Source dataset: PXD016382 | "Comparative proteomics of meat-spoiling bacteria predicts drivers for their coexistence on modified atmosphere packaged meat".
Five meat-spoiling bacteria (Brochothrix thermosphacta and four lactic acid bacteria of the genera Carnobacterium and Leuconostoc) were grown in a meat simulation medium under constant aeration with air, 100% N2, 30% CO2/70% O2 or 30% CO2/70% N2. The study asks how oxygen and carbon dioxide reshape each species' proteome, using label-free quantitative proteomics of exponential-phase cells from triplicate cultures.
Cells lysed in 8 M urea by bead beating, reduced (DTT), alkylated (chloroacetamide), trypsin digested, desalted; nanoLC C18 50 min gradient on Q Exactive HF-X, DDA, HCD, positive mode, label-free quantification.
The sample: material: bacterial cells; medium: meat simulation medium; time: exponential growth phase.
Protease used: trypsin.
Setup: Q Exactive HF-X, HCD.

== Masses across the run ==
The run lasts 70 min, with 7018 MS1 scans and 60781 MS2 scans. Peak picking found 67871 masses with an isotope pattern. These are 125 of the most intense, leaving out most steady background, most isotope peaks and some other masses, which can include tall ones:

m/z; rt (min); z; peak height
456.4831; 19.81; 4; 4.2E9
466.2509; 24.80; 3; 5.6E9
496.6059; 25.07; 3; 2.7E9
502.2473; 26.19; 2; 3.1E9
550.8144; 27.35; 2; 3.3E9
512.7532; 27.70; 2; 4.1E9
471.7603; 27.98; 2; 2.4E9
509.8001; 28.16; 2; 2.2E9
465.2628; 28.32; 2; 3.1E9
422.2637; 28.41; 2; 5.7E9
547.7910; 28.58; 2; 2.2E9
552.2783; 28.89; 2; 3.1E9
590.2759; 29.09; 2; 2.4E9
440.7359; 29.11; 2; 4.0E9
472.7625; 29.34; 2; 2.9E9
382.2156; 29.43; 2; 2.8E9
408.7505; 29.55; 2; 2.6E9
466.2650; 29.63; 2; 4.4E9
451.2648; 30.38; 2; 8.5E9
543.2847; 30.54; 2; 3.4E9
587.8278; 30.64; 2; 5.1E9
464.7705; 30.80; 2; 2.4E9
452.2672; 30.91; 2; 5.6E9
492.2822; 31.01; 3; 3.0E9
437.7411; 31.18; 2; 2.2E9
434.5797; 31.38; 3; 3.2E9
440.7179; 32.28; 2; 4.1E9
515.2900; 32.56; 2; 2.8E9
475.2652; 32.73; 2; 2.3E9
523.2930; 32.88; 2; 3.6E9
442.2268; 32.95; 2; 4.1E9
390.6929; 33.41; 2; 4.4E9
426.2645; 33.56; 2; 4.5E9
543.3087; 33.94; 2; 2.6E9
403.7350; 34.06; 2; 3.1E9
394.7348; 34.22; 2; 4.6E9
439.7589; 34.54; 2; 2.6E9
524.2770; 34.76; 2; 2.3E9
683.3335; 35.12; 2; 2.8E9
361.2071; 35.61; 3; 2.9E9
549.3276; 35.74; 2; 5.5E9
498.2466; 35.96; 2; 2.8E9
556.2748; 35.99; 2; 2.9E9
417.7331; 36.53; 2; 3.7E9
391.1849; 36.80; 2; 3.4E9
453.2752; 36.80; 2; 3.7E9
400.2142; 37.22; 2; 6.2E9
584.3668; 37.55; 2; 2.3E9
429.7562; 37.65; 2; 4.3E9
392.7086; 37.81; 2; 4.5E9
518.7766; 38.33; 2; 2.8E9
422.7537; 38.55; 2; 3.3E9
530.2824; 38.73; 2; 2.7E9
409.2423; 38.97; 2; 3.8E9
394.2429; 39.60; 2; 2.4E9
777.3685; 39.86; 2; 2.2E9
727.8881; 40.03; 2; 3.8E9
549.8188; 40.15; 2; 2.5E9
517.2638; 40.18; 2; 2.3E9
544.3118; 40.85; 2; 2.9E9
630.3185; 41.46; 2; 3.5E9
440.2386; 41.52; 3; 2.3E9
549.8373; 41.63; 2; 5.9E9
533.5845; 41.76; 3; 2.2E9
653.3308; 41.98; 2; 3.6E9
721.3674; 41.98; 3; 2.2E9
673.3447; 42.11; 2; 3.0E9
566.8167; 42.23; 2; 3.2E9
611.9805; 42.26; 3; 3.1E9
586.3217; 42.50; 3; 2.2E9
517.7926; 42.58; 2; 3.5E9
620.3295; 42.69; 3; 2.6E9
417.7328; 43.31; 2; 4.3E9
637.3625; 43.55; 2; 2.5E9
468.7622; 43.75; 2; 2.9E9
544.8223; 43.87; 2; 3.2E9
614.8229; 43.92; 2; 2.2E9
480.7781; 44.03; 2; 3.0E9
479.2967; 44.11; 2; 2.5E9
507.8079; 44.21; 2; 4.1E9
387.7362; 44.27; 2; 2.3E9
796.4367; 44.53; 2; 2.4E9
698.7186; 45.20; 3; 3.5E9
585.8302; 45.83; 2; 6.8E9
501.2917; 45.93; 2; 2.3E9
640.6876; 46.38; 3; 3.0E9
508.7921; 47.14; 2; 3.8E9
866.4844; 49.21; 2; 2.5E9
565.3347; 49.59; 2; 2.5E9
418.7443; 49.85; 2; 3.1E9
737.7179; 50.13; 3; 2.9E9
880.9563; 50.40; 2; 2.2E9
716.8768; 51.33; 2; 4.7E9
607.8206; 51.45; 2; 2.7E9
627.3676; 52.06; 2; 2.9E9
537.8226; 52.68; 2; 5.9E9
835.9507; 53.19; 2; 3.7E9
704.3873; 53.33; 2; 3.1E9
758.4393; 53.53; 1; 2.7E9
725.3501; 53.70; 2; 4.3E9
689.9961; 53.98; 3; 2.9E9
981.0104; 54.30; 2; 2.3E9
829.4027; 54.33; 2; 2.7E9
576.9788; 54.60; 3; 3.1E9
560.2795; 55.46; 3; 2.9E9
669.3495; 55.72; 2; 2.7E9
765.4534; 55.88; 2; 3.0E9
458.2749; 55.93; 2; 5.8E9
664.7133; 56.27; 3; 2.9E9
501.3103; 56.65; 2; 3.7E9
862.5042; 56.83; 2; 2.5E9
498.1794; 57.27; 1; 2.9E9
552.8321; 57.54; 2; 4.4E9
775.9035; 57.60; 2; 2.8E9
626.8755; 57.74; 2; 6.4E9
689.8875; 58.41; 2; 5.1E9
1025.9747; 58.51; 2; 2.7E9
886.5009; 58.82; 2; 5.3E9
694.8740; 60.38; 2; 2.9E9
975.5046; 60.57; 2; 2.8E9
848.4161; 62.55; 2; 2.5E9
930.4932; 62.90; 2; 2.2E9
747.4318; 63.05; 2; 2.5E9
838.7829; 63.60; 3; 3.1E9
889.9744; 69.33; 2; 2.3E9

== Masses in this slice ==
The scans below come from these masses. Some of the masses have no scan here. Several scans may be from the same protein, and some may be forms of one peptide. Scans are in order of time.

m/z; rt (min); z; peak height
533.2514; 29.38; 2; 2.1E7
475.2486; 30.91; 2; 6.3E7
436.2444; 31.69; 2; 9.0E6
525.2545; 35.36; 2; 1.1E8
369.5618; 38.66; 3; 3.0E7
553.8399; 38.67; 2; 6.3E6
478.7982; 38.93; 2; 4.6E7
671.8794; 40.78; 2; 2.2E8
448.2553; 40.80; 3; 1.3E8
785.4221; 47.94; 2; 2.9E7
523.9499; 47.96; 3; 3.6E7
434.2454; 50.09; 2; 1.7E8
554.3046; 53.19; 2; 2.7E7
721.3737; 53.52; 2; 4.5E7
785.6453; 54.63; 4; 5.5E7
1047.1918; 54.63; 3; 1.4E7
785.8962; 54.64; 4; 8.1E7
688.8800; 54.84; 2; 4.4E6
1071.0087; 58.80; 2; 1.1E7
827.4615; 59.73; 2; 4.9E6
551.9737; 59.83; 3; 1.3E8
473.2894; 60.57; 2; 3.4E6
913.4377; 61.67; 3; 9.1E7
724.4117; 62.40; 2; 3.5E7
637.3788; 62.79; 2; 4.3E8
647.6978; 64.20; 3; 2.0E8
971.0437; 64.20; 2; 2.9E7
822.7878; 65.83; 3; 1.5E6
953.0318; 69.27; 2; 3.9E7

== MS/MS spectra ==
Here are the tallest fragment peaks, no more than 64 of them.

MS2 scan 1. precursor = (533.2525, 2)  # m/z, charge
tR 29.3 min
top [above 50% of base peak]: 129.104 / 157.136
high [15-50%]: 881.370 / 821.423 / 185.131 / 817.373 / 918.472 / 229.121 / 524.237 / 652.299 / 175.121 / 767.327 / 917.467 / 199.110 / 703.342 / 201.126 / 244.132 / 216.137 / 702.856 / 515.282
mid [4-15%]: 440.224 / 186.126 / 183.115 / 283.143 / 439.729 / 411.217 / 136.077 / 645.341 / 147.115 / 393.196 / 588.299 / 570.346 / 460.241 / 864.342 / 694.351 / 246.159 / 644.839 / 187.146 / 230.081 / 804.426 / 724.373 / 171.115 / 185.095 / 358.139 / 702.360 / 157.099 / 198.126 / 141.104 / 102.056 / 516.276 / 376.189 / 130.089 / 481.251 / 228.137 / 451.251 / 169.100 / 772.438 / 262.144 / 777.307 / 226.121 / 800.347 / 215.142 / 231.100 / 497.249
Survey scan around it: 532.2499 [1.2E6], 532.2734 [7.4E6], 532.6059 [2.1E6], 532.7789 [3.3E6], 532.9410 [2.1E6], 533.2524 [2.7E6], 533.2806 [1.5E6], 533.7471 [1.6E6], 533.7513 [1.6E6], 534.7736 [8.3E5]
First choice: ALNDQMM(ox)AR, 0.95 or ALNDQM(ox)MAR, 0.05
Too few site-determining ions to place the modification firmly.
Fragment matches under the best match: 157.14 is a2 | 175.12 is y1 | 185.13 is b2 | 246.16 is y2 | 358.14 is int NDQ | 393.20 is y3 | 460.24 is y4-64 | 524.24 is y4 | 588.30 is y5-64 | 652.30 is y5 | 767.33 is y6 | 817.37 is y7-64 | 864.34 is y7-17 | 881.37 is y7

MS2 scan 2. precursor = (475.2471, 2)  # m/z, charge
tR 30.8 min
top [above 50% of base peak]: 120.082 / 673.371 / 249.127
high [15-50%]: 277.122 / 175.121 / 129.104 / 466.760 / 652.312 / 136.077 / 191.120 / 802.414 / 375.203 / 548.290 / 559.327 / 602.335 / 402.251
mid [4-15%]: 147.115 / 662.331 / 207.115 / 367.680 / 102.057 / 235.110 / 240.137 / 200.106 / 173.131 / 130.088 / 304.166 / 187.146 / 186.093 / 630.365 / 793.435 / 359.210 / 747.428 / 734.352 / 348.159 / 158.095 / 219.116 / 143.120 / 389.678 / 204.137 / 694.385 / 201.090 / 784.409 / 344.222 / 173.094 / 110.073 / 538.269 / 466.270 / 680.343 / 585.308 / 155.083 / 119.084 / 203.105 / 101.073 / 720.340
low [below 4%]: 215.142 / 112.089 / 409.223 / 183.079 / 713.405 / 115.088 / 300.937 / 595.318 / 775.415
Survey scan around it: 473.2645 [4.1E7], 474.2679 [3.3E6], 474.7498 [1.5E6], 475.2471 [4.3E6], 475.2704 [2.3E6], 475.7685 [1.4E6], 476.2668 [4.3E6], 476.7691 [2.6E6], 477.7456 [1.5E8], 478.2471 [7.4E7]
First choice: FEAQVAER, 0.99
Fragment matches: 101.07 is imm Q | 102.06 is imm E | 112.09 is imm R-17 | 120.08 is imm F | 158.10 is y1-17 | 173.09 is int EA-28 | 175.12 is y1 | 183.08 is int EA-18 | 200.11 is int AQ | 201.09 is int EA | 249.13 is a2 | 277.12 is b2 | 304.17 is y2 | 348.16 is b3 | 375.20 is y3 | 585.31 is y5-17 | 602.34 is y5 | 673.37 is y6 | 784.41 is y7-18 | 802.41 is y7
Likely interfering peptide: RLYDNIR [z=2] - 402.25 is y3 | 548.29 is b4 | 662.33 is b5 | 680.34 is y5 | 775.42 is b6 | 793.44 is y6

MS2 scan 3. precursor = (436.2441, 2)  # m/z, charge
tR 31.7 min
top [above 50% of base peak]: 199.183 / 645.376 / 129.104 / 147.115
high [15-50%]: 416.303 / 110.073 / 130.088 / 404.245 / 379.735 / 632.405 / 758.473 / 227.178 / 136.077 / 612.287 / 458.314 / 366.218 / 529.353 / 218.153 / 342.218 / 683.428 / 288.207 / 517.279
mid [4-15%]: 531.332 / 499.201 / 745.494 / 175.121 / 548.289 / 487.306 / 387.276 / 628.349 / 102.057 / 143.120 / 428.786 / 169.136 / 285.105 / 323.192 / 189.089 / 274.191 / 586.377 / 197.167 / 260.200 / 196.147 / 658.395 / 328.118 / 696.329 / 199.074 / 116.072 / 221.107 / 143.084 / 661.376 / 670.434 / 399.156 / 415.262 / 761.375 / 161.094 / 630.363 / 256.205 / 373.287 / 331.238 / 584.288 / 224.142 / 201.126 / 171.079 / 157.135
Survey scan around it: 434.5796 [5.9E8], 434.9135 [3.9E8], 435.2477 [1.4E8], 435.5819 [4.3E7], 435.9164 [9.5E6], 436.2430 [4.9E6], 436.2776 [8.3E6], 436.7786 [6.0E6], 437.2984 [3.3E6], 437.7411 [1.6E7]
First choice: HM(ox)VDLIK, 0.99
Fragment matches: 110.07 is imm H | 129.10 is y1-18 | 130.09 is y1-17 | 147.12 is y1 | 221.11 is b2-64 | 260.20 is y2 | 285.11 is b2 | 373.29 is y3 | 404.25 is parent-64^2 | 499.20 is b4 | 548.29 is b5-64 | 612.29 is b5 | 661.38 is b6-64

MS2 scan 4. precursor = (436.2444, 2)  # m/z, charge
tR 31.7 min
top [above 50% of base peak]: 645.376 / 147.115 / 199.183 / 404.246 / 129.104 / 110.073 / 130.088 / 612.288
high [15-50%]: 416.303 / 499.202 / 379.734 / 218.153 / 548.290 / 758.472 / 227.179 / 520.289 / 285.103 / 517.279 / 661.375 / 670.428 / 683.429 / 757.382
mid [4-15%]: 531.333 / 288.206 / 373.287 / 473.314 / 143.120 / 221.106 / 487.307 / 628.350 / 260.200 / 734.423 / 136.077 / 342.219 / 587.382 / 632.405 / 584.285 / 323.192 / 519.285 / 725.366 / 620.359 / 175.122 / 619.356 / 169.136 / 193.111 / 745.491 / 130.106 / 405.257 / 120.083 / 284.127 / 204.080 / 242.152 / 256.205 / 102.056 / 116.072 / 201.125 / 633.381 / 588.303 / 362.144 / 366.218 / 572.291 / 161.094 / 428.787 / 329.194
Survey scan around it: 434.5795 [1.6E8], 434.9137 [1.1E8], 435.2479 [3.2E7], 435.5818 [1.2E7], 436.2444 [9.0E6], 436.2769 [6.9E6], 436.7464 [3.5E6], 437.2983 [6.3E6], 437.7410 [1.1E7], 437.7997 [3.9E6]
The same precursor as scan 3 and at about the same time. Shared peaks include that scan's b2, b4, b5, y1, y2 and y3.
First choice: HM(ox)VDLIK, 0.99
Fragment matches: 110.07 is imm H | 129.10 is y1-18 | 130.09 is y1-17 | 130.11 is y1-18 M+1 | 147.12 is y1 | 221.11 is b2-64 | 260.20 is y2 | 285.10 is b2 | 362.14 is int M(ox)VD | 373.29 is y3 | 404.25 is parent-64^2 | 499.20 is b4 | 548.29 is b5-64 | 587.38 is y5 | 612.29 is b5 | 661.38 is b6-64 | 725.37 is b6 | 734.42 is y6

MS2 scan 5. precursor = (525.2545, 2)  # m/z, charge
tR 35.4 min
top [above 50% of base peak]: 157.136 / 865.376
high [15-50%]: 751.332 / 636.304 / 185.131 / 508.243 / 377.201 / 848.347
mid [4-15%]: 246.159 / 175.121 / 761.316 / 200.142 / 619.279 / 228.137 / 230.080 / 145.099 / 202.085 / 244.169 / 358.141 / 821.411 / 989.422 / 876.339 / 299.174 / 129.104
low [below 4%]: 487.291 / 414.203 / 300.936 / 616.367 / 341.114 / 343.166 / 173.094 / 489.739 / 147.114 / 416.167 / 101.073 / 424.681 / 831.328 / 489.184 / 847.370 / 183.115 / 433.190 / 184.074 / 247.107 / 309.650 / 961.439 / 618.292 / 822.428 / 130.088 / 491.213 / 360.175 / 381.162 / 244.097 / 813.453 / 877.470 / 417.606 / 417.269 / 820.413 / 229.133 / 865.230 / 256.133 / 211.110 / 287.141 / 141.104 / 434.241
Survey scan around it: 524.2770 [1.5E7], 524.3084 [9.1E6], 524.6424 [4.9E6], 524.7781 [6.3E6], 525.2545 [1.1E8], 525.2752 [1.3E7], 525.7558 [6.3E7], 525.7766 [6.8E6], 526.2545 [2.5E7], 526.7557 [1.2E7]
Compared with scan 1, this peptide measures about 16.00 Da lighter. Shared peaks include that scan's b2, y1 and y2. Shifted by that mass: scan 1's y3 to 377.20, y4 to 508.24, y5 to 636.30, y6 to 751.33, y7 to 865.38.
First choice: ALNDQMMAR, 0.99
Fragment matches: 101.07 is imm Q | 157.14 is a2 | 175.12 is y1 | 185.13 is b2 | 200.14 is int LN-28 | 202.09 is int ND-28 | 228.14 is int LN | 229.13 is y2-17 | 230.08 is int ND | 244.10 is int DQ | 246.16 is y2 | 299.17 is b3 | 343.17 is int LND | 358.14 is int NDQ | 360.18 is y3-17 | 377.20 is y3 | 414.20 is b4 | 424.68 is y7-17^2 | 433.19 is y7^2 | 489.18 is int NDQM | 489.74 is y8^2 | 491.21 is y4-17 | 508.24 is y4 | 619.28 is y5-17 | 636.30 is y5 | 751.33 is y6 | 847.37 is y7-18 | 848.35 is y7-17 | 865.38 is y7 | 961.44 is y8-17

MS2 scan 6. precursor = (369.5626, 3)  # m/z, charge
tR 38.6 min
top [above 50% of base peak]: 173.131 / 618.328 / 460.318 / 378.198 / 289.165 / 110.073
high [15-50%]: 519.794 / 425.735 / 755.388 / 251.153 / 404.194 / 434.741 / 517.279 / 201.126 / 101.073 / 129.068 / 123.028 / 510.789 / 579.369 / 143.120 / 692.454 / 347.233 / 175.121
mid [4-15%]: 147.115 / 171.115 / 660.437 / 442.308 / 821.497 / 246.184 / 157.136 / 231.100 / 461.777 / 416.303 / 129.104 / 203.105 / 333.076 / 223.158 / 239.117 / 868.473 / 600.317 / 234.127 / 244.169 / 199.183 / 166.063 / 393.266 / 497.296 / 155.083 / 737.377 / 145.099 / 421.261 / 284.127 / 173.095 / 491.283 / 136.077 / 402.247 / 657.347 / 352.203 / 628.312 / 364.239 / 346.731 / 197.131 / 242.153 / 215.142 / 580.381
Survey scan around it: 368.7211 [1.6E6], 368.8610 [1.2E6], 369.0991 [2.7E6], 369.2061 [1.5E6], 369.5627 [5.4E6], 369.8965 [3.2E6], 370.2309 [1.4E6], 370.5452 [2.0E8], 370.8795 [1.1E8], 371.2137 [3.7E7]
First choice: IATELYLKR, 0.90
Fragment matches: 136.08 is imm Y | 157.14 is a2 | 175.12 is y1 | 346.73 is y5^2 | 402.25 is y6-18^2 | 416.30 is y3 | 461.78 is y7^2 | 497.30 is y8^2 | 579.37 is y4 | 692.45 is y5 | 821.50 is y6
Likely interfering peptide: AGILHTIDGGR [z=3] - 129.07 is b2 | 242.15 is b3 | 289.17 is y3 | 404.19 is y4 | 517.28 is y5 | 618.33 is y6 | 755.39 is y7 | 868.47 is y8

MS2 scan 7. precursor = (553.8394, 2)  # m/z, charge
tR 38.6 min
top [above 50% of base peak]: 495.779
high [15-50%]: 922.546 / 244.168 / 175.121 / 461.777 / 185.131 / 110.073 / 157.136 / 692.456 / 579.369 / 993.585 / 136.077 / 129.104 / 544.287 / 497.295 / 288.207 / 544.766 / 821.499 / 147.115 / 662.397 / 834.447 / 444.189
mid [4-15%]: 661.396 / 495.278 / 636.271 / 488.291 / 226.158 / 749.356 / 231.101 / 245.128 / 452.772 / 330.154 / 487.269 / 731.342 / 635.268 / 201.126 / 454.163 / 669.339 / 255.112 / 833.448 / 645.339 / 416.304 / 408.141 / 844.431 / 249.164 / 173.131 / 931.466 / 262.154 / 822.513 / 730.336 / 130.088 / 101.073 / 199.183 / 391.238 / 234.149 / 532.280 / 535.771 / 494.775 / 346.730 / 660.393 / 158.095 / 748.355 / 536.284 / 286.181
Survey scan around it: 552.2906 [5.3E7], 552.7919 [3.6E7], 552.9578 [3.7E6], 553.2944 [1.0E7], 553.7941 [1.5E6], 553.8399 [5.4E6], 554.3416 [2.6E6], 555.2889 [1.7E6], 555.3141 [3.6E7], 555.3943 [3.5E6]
The same neutral mass as scan 6, at another charge and at about the same time. Shared peaks include that scan's y1, y3, y4, y5, y5^2, y6, y7^2 and y8^2.
First choice: IATELYLKR, 0.99
Fragment matches: 136.08 is imm Y | 157.14 is a2 | 158.10 is y1-17 | 175.12 is y1 | 185.13 is b2 | 286.18 is b3 | 346.73 is y5^2 | 416.30 is y3 | 452.77 is y7-18^2 | 461.78 is y7^2 | 488.29 is y8-18^2 | 497.30 is y8^2 | 579.37 is y4 | 692.46 is y5 | 821.50 is y6 | 922.55 is y7 | 993.59 is y8

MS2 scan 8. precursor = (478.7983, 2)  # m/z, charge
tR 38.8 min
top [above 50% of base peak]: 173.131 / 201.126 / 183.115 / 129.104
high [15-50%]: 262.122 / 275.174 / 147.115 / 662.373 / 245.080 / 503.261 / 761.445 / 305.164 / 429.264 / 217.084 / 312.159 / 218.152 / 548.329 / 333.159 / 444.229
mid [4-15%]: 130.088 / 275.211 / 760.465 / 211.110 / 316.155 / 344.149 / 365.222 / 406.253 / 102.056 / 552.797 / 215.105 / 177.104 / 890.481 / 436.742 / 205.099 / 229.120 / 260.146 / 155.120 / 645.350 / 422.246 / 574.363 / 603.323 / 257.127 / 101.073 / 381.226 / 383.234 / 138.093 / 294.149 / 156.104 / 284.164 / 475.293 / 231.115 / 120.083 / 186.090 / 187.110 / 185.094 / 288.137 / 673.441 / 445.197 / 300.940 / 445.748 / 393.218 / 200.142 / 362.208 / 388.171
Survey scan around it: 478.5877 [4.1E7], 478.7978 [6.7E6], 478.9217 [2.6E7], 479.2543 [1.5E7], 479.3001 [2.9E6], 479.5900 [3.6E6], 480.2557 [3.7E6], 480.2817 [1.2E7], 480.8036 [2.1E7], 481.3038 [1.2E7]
First choice: VPSVVIGASK, 0.85
Fragment matches: 129.10 is y1-18 | 130.09 is y1-17 | 147.12 is y1 | 284.16 is b3 | 362.21 is y4 | 365.22 is b4-18 | 383.23 is b4 | 429.26 is y9^2 | 475.29 is y5 | 574.36 is y6 | 760.47 is y8
Likely interfering peptide: EVTVDEVNAAMKK [z=3] - 229.12 is b2 | 275.21 is y2 | 406.25 is y3 | 548.33 is y5 | 662.37 is y6 | 761.45 is y7 | 890.48 is y8

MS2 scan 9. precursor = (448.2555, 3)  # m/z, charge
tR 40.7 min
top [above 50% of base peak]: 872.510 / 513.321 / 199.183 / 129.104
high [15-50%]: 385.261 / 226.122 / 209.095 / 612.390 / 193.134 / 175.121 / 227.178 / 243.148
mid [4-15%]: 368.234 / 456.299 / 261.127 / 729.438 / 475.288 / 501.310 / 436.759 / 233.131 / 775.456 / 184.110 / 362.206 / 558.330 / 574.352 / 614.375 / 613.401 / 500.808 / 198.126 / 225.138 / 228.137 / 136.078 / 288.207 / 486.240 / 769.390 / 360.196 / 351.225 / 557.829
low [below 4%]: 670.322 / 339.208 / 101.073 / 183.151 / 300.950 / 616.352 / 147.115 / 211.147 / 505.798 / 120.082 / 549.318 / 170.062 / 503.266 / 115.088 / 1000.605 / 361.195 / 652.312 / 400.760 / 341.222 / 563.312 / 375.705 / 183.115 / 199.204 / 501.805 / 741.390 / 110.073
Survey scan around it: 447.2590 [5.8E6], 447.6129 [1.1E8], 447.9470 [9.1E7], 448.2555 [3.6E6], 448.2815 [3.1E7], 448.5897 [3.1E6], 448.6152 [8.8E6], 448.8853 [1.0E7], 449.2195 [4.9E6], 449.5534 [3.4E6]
Relative to scan 8, the neutral mass is about 386.16 Da heavier. The peaks in common include that scan's y1, y4, y5 and y6. Shifted by that mass: scan 8's b3 to 670.32 (b6 here), b4 to 769.39 (b7 here).
First choice: DDRVPSVVIGASK, 0.90
Fragment matches: 129.10 is y1-18 | 147.12 is y1 | 362.21 is y4 | 475.29 is y5 | 486.24 is b4 | 574.35 is y6 | 652.31 is b6-18 | 670.32 is b6 | 769.39 is b7
Likely interfering peptide: LLNKPYVGAPLR [z=3] - 175.12 is y1 | 227.18 is b2 | 288.21 is y2 | 341.22 is b3 | 385.26 is y3 | 456.30 is y4 | 513.32 is y5 | 612.39 is y6 | 729.44 is b6 | 775.46 is y7 | 872.51 is y8 | 1000.61 is y9

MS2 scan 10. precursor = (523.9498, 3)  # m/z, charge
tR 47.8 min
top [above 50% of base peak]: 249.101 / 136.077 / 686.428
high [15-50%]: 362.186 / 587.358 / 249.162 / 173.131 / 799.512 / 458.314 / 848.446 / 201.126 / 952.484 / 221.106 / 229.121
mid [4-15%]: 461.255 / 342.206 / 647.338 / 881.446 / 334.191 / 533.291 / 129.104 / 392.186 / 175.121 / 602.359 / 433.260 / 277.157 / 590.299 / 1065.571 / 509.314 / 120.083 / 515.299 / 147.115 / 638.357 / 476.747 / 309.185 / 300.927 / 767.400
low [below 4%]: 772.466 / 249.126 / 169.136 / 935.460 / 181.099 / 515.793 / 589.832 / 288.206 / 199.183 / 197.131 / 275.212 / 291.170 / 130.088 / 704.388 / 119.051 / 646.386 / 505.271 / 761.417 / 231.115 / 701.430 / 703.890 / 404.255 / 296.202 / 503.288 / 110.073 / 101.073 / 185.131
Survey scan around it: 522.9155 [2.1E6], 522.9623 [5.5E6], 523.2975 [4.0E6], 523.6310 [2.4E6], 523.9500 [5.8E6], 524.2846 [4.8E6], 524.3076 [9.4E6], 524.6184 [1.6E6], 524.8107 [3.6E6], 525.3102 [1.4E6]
First choice: YLDLIANEESFKK, 0.99
Fragment matches: 120.08 is imm F | 129.10 is y1-18 | 130.09 is y1-17 | 136.08 is imm Y | 147.12 is y1 | 249.16 is a2 | 275.21 is y2 | 277.16 is b2 | 342.21 is int LDL | 392.19 is b3 | 476.75 is y8^2 | 505.27 is b4 | 509.31 is y4 | 533.29 is y9^2 | 589.83 is y10^2 | 638.36 is y5 | 647.34 is y11^2 | 703.89 is y12^2 | 704.39 is y12^2 M+1 | 767.40 is y6 | 881.45 is y7 | 935.46 is y8-17 | 952.48 is y8 | 1065.57 is y9

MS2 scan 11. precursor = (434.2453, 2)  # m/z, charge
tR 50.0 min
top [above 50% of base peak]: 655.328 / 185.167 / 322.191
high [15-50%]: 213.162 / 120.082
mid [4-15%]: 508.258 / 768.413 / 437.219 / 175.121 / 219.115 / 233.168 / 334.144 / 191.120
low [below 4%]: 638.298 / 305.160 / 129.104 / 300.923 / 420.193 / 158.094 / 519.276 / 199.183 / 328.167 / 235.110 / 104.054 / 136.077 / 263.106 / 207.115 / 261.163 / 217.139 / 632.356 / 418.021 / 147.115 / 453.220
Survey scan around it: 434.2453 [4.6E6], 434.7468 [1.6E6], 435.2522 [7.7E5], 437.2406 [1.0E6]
First choice: VIFADFR, 0.99
Fragment matches: 120.08 is imm F | 158.09 is y1-17 | 175.12 is y1 | 185.17 is a2 | 191.12 is int FA-28 | 213.16 is b2 | 219.12 is int FA | 233.17 is int IF-28 | 235.11 is int DF-28 | 261.16 is int IF | 263.11 is int DF | 322.19 is y2 | 328.17 is y5^2 | 334.14 is int FAD | 420.19 is y3-17 | 437.22 is y3 | 508.26 is y4 | 638.30 is y5-17 | 655.33 is y5 | 768.41 is y6

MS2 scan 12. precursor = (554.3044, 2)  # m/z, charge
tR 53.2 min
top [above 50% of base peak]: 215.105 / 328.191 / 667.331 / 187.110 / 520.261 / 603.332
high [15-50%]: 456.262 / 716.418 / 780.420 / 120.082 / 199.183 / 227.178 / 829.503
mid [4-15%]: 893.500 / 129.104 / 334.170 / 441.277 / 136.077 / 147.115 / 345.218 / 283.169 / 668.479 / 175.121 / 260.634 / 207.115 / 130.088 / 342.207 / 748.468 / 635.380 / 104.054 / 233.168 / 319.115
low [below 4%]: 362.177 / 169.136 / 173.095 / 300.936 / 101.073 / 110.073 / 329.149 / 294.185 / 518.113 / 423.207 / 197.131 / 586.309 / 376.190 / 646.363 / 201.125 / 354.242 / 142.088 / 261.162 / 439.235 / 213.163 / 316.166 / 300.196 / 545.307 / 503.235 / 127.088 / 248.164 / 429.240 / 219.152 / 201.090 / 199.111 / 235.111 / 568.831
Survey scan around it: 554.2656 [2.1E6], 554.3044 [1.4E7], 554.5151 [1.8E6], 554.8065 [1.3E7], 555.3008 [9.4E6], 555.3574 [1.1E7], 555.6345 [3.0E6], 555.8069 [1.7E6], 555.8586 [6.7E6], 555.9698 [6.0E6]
First choice: DVLLFPTM(ox)R, 0.99
Fragment matches: 104.05 is imm M | 120.08 is imm F | 175.12 is y1 | 187.11 is a2 | 199.11 is int PT | 199.18 is int LL-28 | 213.16 is int VL | 215.11 is b2 | 227.18 is int LL | 233.17 is int LF-28 | 260.63 is y4^2 | 261.16 is int LF | 300.20 is a3 | 328.19 is b3 | 334.17 is y5^2 | 423.21 is y3 | 441.28 is b4 | 456.26 is y4-64 | 503.24 is y4-17 | 520.26 is y4 | 603.33 is y5-64 | 667.33 is y5 | 716.42 is y6-64 | 780.42 is y6 | 829.50 is y7-64 | 893.50 is y7

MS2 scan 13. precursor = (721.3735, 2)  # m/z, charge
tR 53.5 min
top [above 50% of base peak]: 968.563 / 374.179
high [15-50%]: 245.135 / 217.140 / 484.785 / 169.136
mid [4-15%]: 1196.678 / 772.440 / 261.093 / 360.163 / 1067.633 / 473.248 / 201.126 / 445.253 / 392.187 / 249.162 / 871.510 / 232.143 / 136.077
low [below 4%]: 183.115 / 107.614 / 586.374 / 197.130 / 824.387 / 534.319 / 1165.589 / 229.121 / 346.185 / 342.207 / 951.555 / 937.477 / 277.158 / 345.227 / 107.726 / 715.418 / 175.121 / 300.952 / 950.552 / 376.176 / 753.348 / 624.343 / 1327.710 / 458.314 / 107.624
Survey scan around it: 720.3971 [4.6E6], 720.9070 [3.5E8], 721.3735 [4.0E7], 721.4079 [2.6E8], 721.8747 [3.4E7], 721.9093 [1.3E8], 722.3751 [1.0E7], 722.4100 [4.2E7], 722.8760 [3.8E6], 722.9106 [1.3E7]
Compared with scan 10, this peptide measures about 128.10 Da lighter. Shared peaks include that scan's b2 and b3. Moved by the same mass: that scan's y7 to 753.35 (y6 here), y8 to 824.39 (y7 here), y9 to 937.48 (y8 here).
First choice: YLDLIANEESFK, 0.90
Fragment matches: 136.08 is imm Y | 249.16 is a2 | 277.16 is b2 | 374.18 is b3-18 | 392.19 is b3 | 753.35 is y6 | 824.39 is y7 | 937.48 is y8 | 1165.59 is y10
Likely interfering peptide: IMEVPVGEQLIGR [z=2] - 175.12 is y1 | 232.14 is y2 | 245.14 is b2 | 345.23 is y3 | 458.31 is y4 | 473.25 is b4 | 586.37 is y5 | 715.42 is y6 | 772.44 is y7 | 871.51 is y8 | 968.56 is y9 | 1067.63 is y10 | 1196.68 is y11

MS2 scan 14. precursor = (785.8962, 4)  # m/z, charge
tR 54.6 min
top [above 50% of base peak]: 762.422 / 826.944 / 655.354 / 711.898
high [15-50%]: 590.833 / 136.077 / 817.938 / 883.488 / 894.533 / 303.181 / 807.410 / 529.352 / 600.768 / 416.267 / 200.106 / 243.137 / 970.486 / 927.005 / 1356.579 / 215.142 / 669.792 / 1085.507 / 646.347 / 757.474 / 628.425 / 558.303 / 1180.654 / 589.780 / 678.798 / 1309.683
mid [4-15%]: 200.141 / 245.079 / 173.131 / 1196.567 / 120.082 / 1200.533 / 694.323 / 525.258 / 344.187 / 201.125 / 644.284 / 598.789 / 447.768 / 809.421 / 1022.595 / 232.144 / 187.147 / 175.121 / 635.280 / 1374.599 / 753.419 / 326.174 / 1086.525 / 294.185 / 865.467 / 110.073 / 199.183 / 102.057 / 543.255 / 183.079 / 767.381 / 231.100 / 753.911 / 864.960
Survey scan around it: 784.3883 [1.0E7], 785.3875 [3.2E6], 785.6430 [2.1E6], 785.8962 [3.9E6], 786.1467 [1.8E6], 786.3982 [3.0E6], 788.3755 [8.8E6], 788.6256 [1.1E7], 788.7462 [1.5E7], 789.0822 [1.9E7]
First choice: AQELHDLYDDSSLETLESAQHEVIIAGR at M+1, 0.99
Fragment matches: 102.06 is imm E | 110.07 is imm H | 136.08 is imm Y | 173.13 is int SL-28 | 175.12 is y1 | 183.08 is b2-17 | 187.15 is int TL-28 | 200.11 is b2 | 201.13 is int SL | 215.14 is int TL | 231.10 is int ET | 232.14 is y2 | 243.14 is int EL | 303.18 is y3 | 326.17 is int LET-18 | 344.19 is int LET | 416.27 is y4 | 447.77 is y8^2 | 529.35 is y5 | 543.26 is b9^2 | 590.83 is y11^2 | 600.77 is b10^2 | 628.43 is y6 | 635.28 is b11-18^2 | 644.28 is b11^2 | 646.35 is y12-18^2 | 655.35 is y12^2 | 678.80 is b12-18^2 | 694.32 is b6 | 711.90 is y13^2 | 753.42 is y14-18^2 | 753.91 is y14-17^2 | 762.42 is y14^2 | 807.41 is b7 | 817.94 is y15-18^2 | 826.94 is y15^2 | 883.49 is y16^2 | 894.53 is y8 | 927.01 is y17^2 | 1022.60 is y9 | 1085.51 is b9 | 1180.65 is y11 | 1200.53 is b10 | 1356.58 is b12-18 | 1374.60 is b12

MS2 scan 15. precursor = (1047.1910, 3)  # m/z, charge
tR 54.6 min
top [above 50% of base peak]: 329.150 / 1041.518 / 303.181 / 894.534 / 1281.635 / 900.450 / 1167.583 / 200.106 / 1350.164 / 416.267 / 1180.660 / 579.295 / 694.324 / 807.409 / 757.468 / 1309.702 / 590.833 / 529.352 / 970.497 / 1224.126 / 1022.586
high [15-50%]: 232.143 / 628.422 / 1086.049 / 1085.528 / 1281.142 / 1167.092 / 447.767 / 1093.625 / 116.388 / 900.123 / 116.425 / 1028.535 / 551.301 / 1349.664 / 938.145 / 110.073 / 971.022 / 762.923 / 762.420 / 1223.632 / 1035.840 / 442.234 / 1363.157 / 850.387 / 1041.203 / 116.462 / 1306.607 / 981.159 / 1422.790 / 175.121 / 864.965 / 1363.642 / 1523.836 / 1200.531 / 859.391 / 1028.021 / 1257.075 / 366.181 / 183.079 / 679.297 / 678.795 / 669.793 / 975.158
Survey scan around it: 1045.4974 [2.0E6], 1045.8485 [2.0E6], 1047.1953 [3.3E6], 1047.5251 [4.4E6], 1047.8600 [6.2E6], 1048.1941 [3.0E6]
First choice: AQELHDLYDDSSLETLESAQHEVIIAGR, 0.99
Fragment matches: 110.07 is imm H | 175.12 is y1 | 183.08 is b2-17 | 200.11 is b2 | 232.14 is y2 | 303.18 is y3 | 329.15 is b3 | 366.18 is int LHD | 416.27 is y4 | 442.23 is b4 | 447.77 is y8^2 | 529.35 is y5 | 551.30 is a5 | 579.30 is b5 | 590.83 is y11^2 | 628.42 is y6 | 678.80 is b12-18^2 | 679.30 is b12-18^2 M+1 | 694.32 is b6 | 757.47 is y7 | 762.42 is y14^2 | 762.92 is y14^2 M+1 | 807.41 is b7 | 850.39 is b15-18^2 | 859.39 is b15^2 | 894.53 is y8 | 1022.59 is y9 | 1041.52 is parent-17^3 | 1093.63 is y10 | 1180.66 is y11 | 1200.53 is b10 | 1223.63 is y22^2 | 1224.13 is y22^2 M+1 | 1281.14 is y23^2 | 1281.64 is y23^2 M+1 | 1309.70 is y12 | 1349.66 is y24^2 | 1350.16 is y24^2 M+1 | 1422.79 is y13 | 1523.84 is y14

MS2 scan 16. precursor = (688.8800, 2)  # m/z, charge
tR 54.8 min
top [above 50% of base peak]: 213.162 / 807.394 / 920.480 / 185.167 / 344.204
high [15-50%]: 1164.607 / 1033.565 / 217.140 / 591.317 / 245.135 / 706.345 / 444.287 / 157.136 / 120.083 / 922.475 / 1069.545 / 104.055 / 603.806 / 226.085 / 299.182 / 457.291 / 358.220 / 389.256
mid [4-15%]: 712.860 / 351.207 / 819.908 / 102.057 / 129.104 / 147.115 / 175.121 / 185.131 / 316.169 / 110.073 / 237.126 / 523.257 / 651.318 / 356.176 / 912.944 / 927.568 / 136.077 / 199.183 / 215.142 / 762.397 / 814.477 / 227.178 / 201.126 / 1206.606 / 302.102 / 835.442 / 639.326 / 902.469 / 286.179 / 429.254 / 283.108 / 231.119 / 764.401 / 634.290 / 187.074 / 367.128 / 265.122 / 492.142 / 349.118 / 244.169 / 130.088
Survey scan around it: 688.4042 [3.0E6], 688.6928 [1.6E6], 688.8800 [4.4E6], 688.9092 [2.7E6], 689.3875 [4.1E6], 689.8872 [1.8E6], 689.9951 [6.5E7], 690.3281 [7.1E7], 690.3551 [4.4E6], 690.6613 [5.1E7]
First choice: LVMLLTDSDTIR, 0.90
Fragment matches: 104.06 is imm M | 175.12 is y1 | 185.17 is a2 | 199.18 is int LL-28 | 213.16 is b2 | 215.14 is int LT | 217.14 is int ML-28 | 227.18 is int LL | 231.12 is int VM | 245.14 is int ML | 344.20 is b3 | 358.22 is int MLL | 389.26 is y3 | 457.29 is b4 | 591.32 is y5 | 706.35 is y6 | 807.39 is y7 | 902.47 is y8-18 | 920.48 is y8 | 1033.57 is y9 | 1164.61 is y10

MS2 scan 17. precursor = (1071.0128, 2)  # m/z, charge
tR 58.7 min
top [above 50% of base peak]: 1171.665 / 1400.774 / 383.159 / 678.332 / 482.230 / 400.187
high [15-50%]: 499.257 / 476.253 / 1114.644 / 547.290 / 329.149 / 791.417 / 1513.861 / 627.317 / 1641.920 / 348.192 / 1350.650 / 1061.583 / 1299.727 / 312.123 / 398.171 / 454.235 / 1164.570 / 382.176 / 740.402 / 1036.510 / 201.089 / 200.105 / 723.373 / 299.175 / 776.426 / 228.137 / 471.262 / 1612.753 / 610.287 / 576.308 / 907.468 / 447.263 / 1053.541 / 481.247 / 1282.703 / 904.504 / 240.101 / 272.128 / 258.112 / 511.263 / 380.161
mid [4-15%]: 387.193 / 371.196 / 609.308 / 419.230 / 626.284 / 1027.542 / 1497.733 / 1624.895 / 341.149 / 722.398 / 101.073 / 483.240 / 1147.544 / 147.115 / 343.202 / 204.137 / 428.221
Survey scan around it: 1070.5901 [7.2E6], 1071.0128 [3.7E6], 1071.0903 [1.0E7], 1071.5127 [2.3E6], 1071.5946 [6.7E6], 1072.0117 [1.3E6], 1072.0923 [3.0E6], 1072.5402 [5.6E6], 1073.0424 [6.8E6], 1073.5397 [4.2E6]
First choice: EQTGIDFWQEMSIETAQK, 0.99
Fragment matches: 101.07 is imm Q | 147.12 is y1 | 240.10 is b2-18 | 258.11 is b2 | 341.15 is b3-18 | 398.17 is b4-18 | 447.26 is y4 | 511.26 is b5-18 | 576.31 is y5 | 626.28 is b6-18 | 776.43 is y7 | 907.47 is y8 | 1036.51 is y9 | 1147.54 is y10-17 | 1164.57 is y10 | 1350.65 is y11 | 1497.73 is y12 | 1612.75 is y13
Likely interfering peptide: QAEAVQITQGPLLIMAGAGSGK [z=2] - 200.11 is b2 | 204.14 is y2 | 329.15 is b3 | 348.19 is y4 | 400.19 is b4 | 419.23 is y5 | 476.25 is y6 | 499.26 is b5 | 547.29 is y7 | 627.32 is b6 | 678.33 is y8 | 740.40 is b7 | 791.42 is y9 | 904.50 is y10 | 1114.64 is y12 | 1171.67 is y13 | 1299.73 is y14 | 1400.77 is y15 | 1513.86 is y16 | 1641.92 is y17

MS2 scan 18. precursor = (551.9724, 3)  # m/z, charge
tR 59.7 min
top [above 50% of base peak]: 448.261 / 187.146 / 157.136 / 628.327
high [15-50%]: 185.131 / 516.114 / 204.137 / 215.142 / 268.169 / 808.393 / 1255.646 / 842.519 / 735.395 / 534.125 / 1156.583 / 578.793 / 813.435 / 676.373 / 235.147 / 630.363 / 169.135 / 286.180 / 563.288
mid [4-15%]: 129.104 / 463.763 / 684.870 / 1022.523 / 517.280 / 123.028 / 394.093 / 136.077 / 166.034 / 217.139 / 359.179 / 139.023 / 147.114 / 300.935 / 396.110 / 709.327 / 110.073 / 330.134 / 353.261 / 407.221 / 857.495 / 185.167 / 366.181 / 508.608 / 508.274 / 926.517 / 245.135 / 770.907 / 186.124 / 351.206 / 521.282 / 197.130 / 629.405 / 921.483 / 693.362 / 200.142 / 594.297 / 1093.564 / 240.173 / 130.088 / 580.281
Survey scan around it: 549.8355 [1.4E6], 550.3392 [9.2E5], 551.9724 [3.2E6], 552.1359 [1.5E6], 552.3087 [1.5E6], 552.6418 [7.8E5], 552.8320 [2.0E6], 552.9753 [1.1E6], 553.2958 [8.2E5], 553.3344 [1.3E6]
First choice: LATIVDDLHLDPFGK, 0.99
Fragment matches: 110.07 is imm H | 129.10 is y1-18 | 130.09 is y1-17 | 147.11 is y1 | 157.14 is a2 | 185.13 is b2 | 186.12 is y2-18 | 187.15 is int TI-28 | 197.13 is int TI-18 | 204.14 is y2 | 215.14 is int TI | 268.17 is b3-18 | 286.18 is b3 | 330.13 is int VDD | 351.21 is y3 | 366.18 is int DLH | 407.22 is y7^2 | 448.26 is y4 | 463.76 is y8^2 | 521.28 is y9^2 | 563.29 is y5 | 578.79 is y10^2 | 628.33 is y11^2 | 676.37 is y6 | 684.87 is y12^2 | 735.40 is y13^2 | 770.91 is y14^2 | 813.44 is y7 | 926.52 is y8 | 1156.58 is y10 | 1255.65 is y11

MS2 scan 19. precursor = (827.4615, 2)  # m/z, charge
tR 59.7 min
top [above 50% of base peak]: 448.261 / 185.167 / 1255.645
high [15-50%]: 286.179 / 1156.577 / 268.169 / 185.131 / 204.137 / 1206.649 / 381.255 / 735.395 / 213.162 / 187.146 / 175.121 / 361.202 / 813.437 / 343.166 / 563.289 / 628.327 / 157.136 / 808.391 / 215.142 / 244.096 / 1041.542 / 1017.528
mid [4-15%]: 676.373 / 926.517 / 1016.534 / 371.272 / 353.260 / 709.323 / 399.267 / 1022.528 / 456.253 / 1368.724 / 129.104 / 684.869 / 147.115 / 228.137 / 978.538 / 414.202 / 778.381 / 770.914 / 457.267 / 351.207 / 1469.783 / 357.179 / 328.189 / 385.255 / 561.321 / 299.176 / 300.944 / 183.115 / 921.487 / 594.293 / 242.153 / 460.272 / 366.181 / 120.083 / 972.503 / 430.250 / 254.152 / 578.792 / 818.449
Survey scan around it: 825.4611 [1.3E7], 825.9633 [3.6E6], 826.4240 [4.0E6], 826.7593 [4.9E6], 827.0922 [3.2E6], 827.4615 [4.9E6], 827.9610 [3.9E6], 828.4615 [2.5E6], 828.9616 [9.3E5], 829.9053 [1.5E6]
Same neutral mass as scan 18, at another charge and at about the same time. Recurring here: scan 18's y8, y10, y10^2, y11, y11^2, y12^2, y13^2 and y14^2.
First choice: LATIVDDLHLDPFGK, 0.90
Fragment matches: 120.08 is imm F | 129.10 is y1-18 | 147.12 is y1 | 157.14 is a2 | 185.13 is b2 | 185.17 is int IV-28 | 187.15 is int TI-28 | 204.14 is y2 | 213.16 is int IV | 215.14 is int TI | 268.17 is b3-18 | 286.18 is b3 | 328.19 is int IVD | 351.21 is y3 | 366.18 is int DLH | 371.27 is a4 | 381.26 is b4-18 | 399.27 is b4 | 430.25 is y4-18 | 448.26 is y4 | 563.29 is y5 | 578.79 is y10^2 | 628.33 is y11^2 | 676.37 is y6 | 684.87 is y12^2 | 735.40 is y13^2 | 770.91 is y14^2 | 813.44 is y7 | 818.45 is parent-18^2 | 926.52 is y8 | 978.54 is b9 | 1041.54 is y9 | 1156.58 is y10 | 1206.65 is b11 | 1255.65 is y11 | 1368.72 is y12 | 1469.78 is y13

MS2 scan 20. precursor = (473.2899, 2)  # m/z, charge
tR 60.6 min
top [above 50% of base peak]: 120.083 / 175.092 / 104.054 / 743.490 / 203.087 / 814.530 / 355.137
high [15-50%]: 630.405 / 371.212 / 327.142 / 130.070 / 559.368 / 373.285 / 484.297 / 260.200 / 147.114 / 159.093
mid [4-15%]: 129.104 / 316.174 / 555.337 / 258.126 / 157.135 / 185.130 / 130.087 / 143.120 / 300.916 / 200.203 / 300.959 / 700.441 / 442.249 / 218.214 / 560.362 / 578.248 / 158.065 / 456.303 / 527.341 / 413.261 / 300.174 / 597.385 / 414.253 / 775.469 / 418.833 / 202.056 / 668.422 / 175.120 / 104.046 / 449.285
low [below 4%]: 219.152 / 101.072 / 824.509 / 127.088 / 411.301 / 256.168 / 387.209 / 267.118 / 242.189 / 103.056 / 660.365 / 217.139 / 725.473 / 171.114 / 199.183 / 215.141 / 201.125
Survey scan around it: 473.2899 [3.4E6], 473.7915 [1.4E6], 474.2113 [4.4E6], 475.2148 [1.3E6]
First choice: MALAWLLK, 0.99
Fragment matches: 104.05 is imm M | 129.10 is y1-18 | 130.09 is y1-17 | 147.11 is y1 | 157.14 is int AL-28 | 159.09 is imm W | 175.09 is a2 | 185.13 is int AL | 203.09 is b2 | 242.19 is y2-18 | 256.17 is int ALA | 258.13 is int AW | 260.20 is y2 | 300.17 is int WL | 316.17 is b3 | 371.21 is int LAW | 373.29 is y3 | 387.21 is b4 | 413.26 is int WLL | 442.25 is int ALAW | 484.30 is int LAWL | 559.37 is y4 | 630.41 is y5 | 743.49 is y6 | 814.53 is y7

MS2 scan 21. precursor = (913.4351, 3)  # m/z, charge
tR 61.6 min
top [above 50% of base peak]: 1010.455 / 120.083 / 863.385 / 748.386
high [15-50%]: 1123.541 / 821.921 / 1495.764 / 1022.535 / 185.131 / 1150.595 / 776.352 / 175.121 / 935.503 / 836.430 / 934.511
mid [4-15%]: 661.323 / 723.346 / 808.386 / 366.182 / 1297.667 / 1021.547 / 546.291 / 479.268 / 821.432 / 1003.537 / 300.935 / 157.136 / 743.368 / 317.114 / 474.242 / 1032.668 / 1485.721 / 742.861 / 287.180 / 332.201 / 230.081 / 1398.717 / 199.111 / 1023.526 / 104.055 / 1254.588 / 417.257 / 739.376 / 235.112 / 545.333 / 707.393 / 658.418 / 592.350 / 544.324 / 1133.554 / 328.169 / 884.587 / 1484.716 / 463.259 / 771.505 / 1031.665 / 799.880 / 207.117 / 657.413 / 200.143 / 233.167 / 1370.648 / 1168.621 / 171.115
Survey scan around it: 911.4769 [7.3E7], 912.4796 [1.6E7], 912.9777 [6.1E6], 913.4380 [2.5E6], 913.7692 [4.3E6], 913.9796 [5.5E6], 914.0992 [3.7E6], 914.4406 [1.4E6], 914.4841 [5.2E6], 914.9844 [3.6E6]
First choice: IDHLLDNLSFSDNMLFSDDELER, 0.99
Fragment matches: 104.06 is imm M | 120.08 is imm F | 175.12 is y1 | 207.12 is int SF-28 | 230.08 is int DN | 235.11 is int SF | 317.11 is int SDN | 366.18 is b3 | 479.27 is b4 | 546.29 is y4 | 592.35 is b5 | 661.32 is y5 | 742.86 is b13^2 | 743.37 is b13^2 M+1 | 776.35 is y6 | 799.88 is b14-17^2 | 808.39 is b14^2 | 821.43 is b7 | 863.39 is y7 | 934.51 is b8 | 1003.54 is b9-18 | 1010.46 is y8 | 1021.55 is b9 | 1123.54 is y9 | 1150.60 is b10-18 | 1168.62 is b10 | 1254.59 is y10 | 1484.72 is b13 | 1485.72 is b13 M+1

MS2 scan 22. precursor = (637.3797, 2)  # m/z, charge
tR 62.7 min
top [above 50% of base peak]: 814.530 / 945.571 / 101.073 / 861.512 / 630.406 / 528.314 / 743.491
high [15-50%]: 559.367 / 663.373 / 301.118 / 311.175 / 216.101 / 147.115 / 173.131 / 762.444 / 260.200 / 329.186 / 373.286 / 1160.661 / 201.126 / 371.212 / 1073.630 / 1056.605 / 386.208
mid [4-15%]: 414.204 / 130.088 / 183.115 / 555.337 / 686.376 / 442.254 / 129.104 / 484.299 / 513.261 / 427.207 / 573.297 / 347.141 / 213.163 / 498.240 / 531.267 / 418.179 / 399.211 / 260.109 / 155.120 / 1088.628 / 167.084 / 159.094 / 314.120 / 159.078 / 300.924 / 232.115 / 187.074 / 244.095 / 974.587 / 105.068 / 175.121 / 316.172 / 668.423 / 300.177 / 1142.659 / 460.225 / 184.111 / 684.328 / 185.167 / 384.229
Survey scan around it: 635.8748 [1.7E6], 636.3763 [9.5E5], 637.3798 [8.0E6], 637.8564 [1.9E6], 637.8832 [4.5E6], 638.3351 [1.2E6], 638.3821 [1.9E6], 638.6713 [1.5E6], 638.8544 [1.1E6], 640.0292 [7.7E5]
Against scan 20, the neutral mass is about 328.18 Da heavier. The peaks in common include scan 20's y1, y2, y3, y4, y5, y6 and y7. Moved by the same mass: scan 20's b2 to 531.27 (b5 here).
First choice: LSQMALAWLLK, 0.99
Fragment matches: 101.07 is imm Q | 129.10 is y1-18 | 130.09 is y1-17 | 147.12 is y1 | 159.09 is imm W | 173.13 is a2 | 183.12 is b2-18 | 201.13 is b2 | 216.10 is int SQ | 232.12 is int QM-28 | 260.11 is int QM | 260.20 is y2 | 300.18 is int WL | 311.18 is b3-18 | 316.17 is int MAL | 329.19 is b3 | 347.14 is int SQM | 371.21 is int LAW | 373.29 is y3 | 418.18 is int SQMA | 442.25 is int ALAW | 460.23 is b4 | 484.30 is int LAWL | 531.27 is b5 | 559.37 is y4 | 630.41 is y5 | 743.49 is y6 | 814.53 is y7 | 945.57 is y8 | 1056.61 is y9-17 | 1073.63 is y9 | 1142.66 is y10-18 | 1160.66 is y10
Likely interfering peptide: DAGGIVVPFLMR [z=2] - 175.12 is y1 | 187.07 is b2 | 244.10 is b3 | 301.12 is b4 | 414.20 is b5 | 663.37 is y5 | 762.44 is y6 | 861.51 is y7

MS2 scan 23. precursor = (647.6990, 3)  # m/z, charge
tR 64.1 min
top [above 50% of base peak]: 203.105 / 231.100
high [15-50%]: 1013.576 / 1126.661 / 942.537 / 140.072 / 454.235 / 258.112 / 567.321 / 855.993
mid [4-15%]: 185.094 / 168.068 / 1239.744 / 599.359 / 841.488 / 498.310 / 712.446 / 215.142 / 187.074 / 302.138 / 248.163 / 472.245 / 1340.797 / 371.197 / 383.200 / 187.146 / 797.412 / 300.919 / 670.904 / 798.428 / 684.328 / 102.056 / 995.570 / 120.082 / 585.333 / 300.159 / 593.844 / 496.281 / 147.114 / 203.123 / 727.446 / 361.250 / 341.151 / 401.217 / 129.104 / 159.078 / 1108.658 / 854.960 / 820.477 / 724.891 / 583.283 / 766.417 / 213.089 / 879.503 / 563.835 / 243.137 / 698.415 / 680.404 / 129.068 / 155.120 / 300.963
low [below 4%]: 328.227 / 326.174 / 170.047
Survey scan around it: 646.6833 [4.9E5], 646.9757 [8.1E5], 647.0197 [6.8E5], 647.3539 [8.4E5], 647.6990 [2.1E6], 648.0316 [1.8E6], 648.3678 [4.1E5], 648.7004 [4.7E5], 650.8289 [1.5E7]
First choice: TEAGELTILATELTHLTK, 0.99
Fragment matches: 102.06 is imm E | 129.07 is int AG | 129.10 is y1-18 | 147.11 is y1 | 159.08 is int GE-28 | 187.07 is int GE | 187.15 is int LT-28 | 203.11 is a2 | 213.09 is b2-18 | 215.14 is int LT | 231.10 is b2 | 243.14 is int EL | 248.16 is y2 | 258.11 is int EAG | 300.16 is int GEL | 302.14 is b3 | 328.23 is int LTI | 341.15 is b4-18 | 361.25 is y3 | 371.20 is int AGEL | 498.31 is y4 | 563.84 is y10^2 | 583.28 is b6-18 | 599.36 is y5 | 670.90 is y12^2 | 684.33 is b7-18 | 712.45 is y6 | 727.45 is y13^2 | 797.41 is b8-18 | 820.48 is y15^2 | 841.49 is y7 | 855.99 is y16^2 | 942.54 is y8 | 995.57 is y9-18 | 1013.58 is y9 | 1108.66 is y10-18 | 1126.66 is y10 | 1239.74 is y11 | 1340.80 is y12

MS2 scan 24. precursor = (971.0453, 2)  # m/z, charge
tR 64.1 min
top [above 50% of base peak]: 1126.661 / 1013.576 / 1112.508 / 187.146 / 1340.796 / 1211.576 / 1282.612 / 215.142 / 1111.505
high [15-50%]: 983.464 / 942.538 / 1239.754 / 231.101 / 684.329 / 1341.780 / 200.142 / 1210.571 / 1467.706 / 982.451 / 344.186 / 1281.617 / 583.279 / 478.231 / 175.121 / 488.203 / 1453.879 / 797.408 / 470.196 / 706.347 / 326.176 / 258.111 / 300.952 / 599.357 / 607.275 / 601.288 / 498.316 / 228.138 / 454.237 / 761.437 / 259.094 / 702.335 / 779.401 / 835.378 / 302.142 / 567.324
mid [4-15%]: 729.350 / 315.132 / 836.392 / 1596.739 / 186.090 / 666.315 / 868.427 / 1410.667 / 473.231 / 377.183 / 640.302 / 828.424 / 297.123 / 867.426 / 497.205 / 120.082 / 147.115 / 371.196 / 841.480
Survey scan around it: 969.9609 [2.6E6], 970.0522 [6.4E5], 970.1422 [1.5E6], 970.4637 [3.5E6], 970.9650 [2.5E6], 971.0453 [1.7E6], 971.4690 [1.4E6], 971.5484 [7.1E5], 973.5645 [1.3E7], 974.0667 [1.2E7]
The same neutral mass as scan 23, in a different charge state and at about the same time. The peaks in common include scan 23's y1, y5, y7, y8, y9, y10, y11 and y12.
First choice: TEAGELTILATELTHLTK, 0.99
Fragment matches: 147.12 is y1 | 231.10 is b2 | 258.11 is int EAG | 302.14 is b3 | 371.20 is int AGEL | 470.20 is b5-18 | 488.20 is b5 | 583.28 is b6-18 | 599.36 is y5 | 601.29 is b6 | 684.33 is b7-18 | 702.34 is b7 | 797.41 is b8-18 | 841.48 is y7 | 942.54 is y8 | 1013.58 is y9 | 1126.66 is y10 | 1239.75 is y11 | 1340.80 is y12 | 1453.88 is y13
Likely interfering peptide: TLEEGQAVEFEVETSDR [z=2] - 175.12 is y1 | 215.14 is b2 | 344.19 is b3 | 377.18 is y3 | 473.23 is b4 | 478.23 is y4 | 607.28 is y5 | 706.35 is y6 | 729.35 is b7 | 828.42 is b8 | 1111.51 is y9 | 1210.57 is y10 | 1281.62 is y11

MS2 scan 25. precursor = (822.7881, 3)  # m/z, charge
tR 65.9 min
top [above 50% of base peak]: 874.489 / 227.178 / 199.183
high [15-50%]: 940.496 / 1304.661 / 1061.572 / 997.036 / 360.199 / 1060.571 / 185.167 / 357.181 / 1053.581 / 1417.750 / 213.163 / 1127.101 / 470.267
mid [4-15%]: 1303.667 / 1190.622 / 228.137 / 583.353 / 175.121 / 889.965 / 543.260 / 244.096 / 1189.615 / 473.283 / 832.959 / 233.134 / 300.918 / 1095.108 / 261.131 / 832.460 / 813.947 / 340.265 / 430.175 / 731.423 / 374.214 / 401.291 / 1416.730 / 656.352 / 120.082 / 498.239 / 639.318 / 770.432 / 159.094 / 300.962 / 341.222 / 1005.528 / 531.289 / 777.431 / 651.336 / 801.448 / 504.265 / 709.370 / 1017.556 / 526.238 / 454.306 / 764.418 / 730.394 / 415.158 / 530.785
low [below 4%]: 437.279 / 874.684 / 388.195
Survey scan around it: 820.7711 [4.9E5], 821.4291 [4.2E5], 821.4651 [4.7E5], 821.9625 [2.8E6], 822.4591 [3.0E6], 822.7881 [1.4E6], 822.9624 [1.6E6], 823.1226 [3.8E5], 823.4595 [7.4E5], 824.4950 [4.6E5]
First choice: LVM(ox)LLTDSDTIRDVLLFPTMR at M+1, 0.99
Fragment matches: 120.08 is imm F | 175.12 is y1 | 185.17 is a2 | 213.16 is b2 | 360.20 is b3 | 374.21 is int M(ox)LL | 473.28 is b4 | 504.27 is y4 | 651.34 is y5 | 731.42 is y12^2 | 764.42 is y6 | 832.46 is y14^2 | 832.96 is y14^2 M+1 | 889.97 is y15^2 | 940.50 is y16^2 | 997.04 is y17^2 | 1053.58 is y18^2 | 1127.10 is y19^2

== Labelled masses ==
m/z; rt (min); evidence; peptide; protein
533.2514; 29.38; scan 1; ALNDQMM(ox)AR (site uncertain); lysS
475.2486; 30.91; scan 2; FEAQVAER; lysS
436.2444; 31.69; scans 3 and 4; HM(ox)VDLIK; lysS
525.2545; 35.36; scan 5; ALNDQMMAR; lysS
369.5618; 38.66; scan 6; IATELYLKR; lysS
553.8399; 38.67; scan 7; IATELYLKR; lysS
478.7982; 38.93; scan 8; VPSVVIGASK; Aldo/keto reductase (A0AB35G0I0)
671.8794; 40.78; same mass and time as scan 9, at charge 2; DDRVPSVVIGASK; Aldo/keto reductase (A0AB35G0I0)
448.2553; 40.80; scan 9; DDRVPSVVIGASK; Aldo/keto reductase (A0AB35G0I0)
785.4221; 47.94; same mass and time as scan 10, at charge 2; YLDLIANEESFKK; lysS
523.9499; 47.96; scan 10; YLDLIANEESFKK; lysS
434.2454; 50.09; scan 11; VIFADFR; lysS
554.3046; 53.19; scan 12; DVLLFPTM(ox)R; lysS
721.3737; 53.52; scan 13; YLDLIANEESFK; lysS
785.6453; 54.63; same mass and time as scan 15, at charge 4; AQELHDLYDDSSLETLESAQHEVIIAGR; lysS
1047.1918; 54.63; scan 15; AQELHDLYDDSSLETLESAQHEVIIAGR; lysS
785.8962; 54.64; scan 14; AQELHDLYDDSSLETLESAQHEVIIAGR at M+1; lysS
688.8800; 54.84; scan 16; LVMLLTDSDTIR; lysS
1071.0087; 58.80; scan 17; EQTGIDFWQEMSIETAQK; lysS
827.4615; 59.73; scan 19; LATIVDDLHLDPFGK; lysS
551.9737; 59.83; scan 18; LATIVDDLHLDPFGK; lysS
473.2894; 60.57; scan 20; MALAWLLK; Aldo/keto reductase (A0AB35G0I0)
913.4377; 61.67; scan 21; IDHLLDNLSFSDNMLFSDDELER; Aldo/keto reductase (A0AB35G0I0)
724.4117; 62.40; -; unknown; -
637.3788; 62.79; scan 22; LSQMALAWLLK; Aldo/keto reductase (A0AB35G0I0)
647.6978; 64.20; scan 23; TEAGELTILATELTHLTK; lysS
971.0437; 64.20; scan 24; TEAGELTILATELTHLTK; lysS
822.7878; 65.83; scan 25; LVM(ox)LLTDSDTIRDVLLFPTMR at M+1; lysS
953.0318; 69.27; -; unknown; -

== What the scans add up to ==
- Scans 1, 2, 3, 4, 5, 6, 7, 10, 11, 12, 13, 14, 15, 16, 17, 18, 19, 23, 24 and 25: 14 peptides of Lysine--tRNA ligase (lysS, A0AB35G1K0). These scans cover residues 6-14, 18-32, 40-67, 77-83, 123-140, 163-175, 230-238, 320-344, 431-438 and 473-493 of its 493 residues.
- Scans 8, 9, 20, 21 and 22: 5 peptides of Aldo/keto reductase (KII88_07465, A0AB35G0I0). These scans cover residues 277-323 of its 330 residues.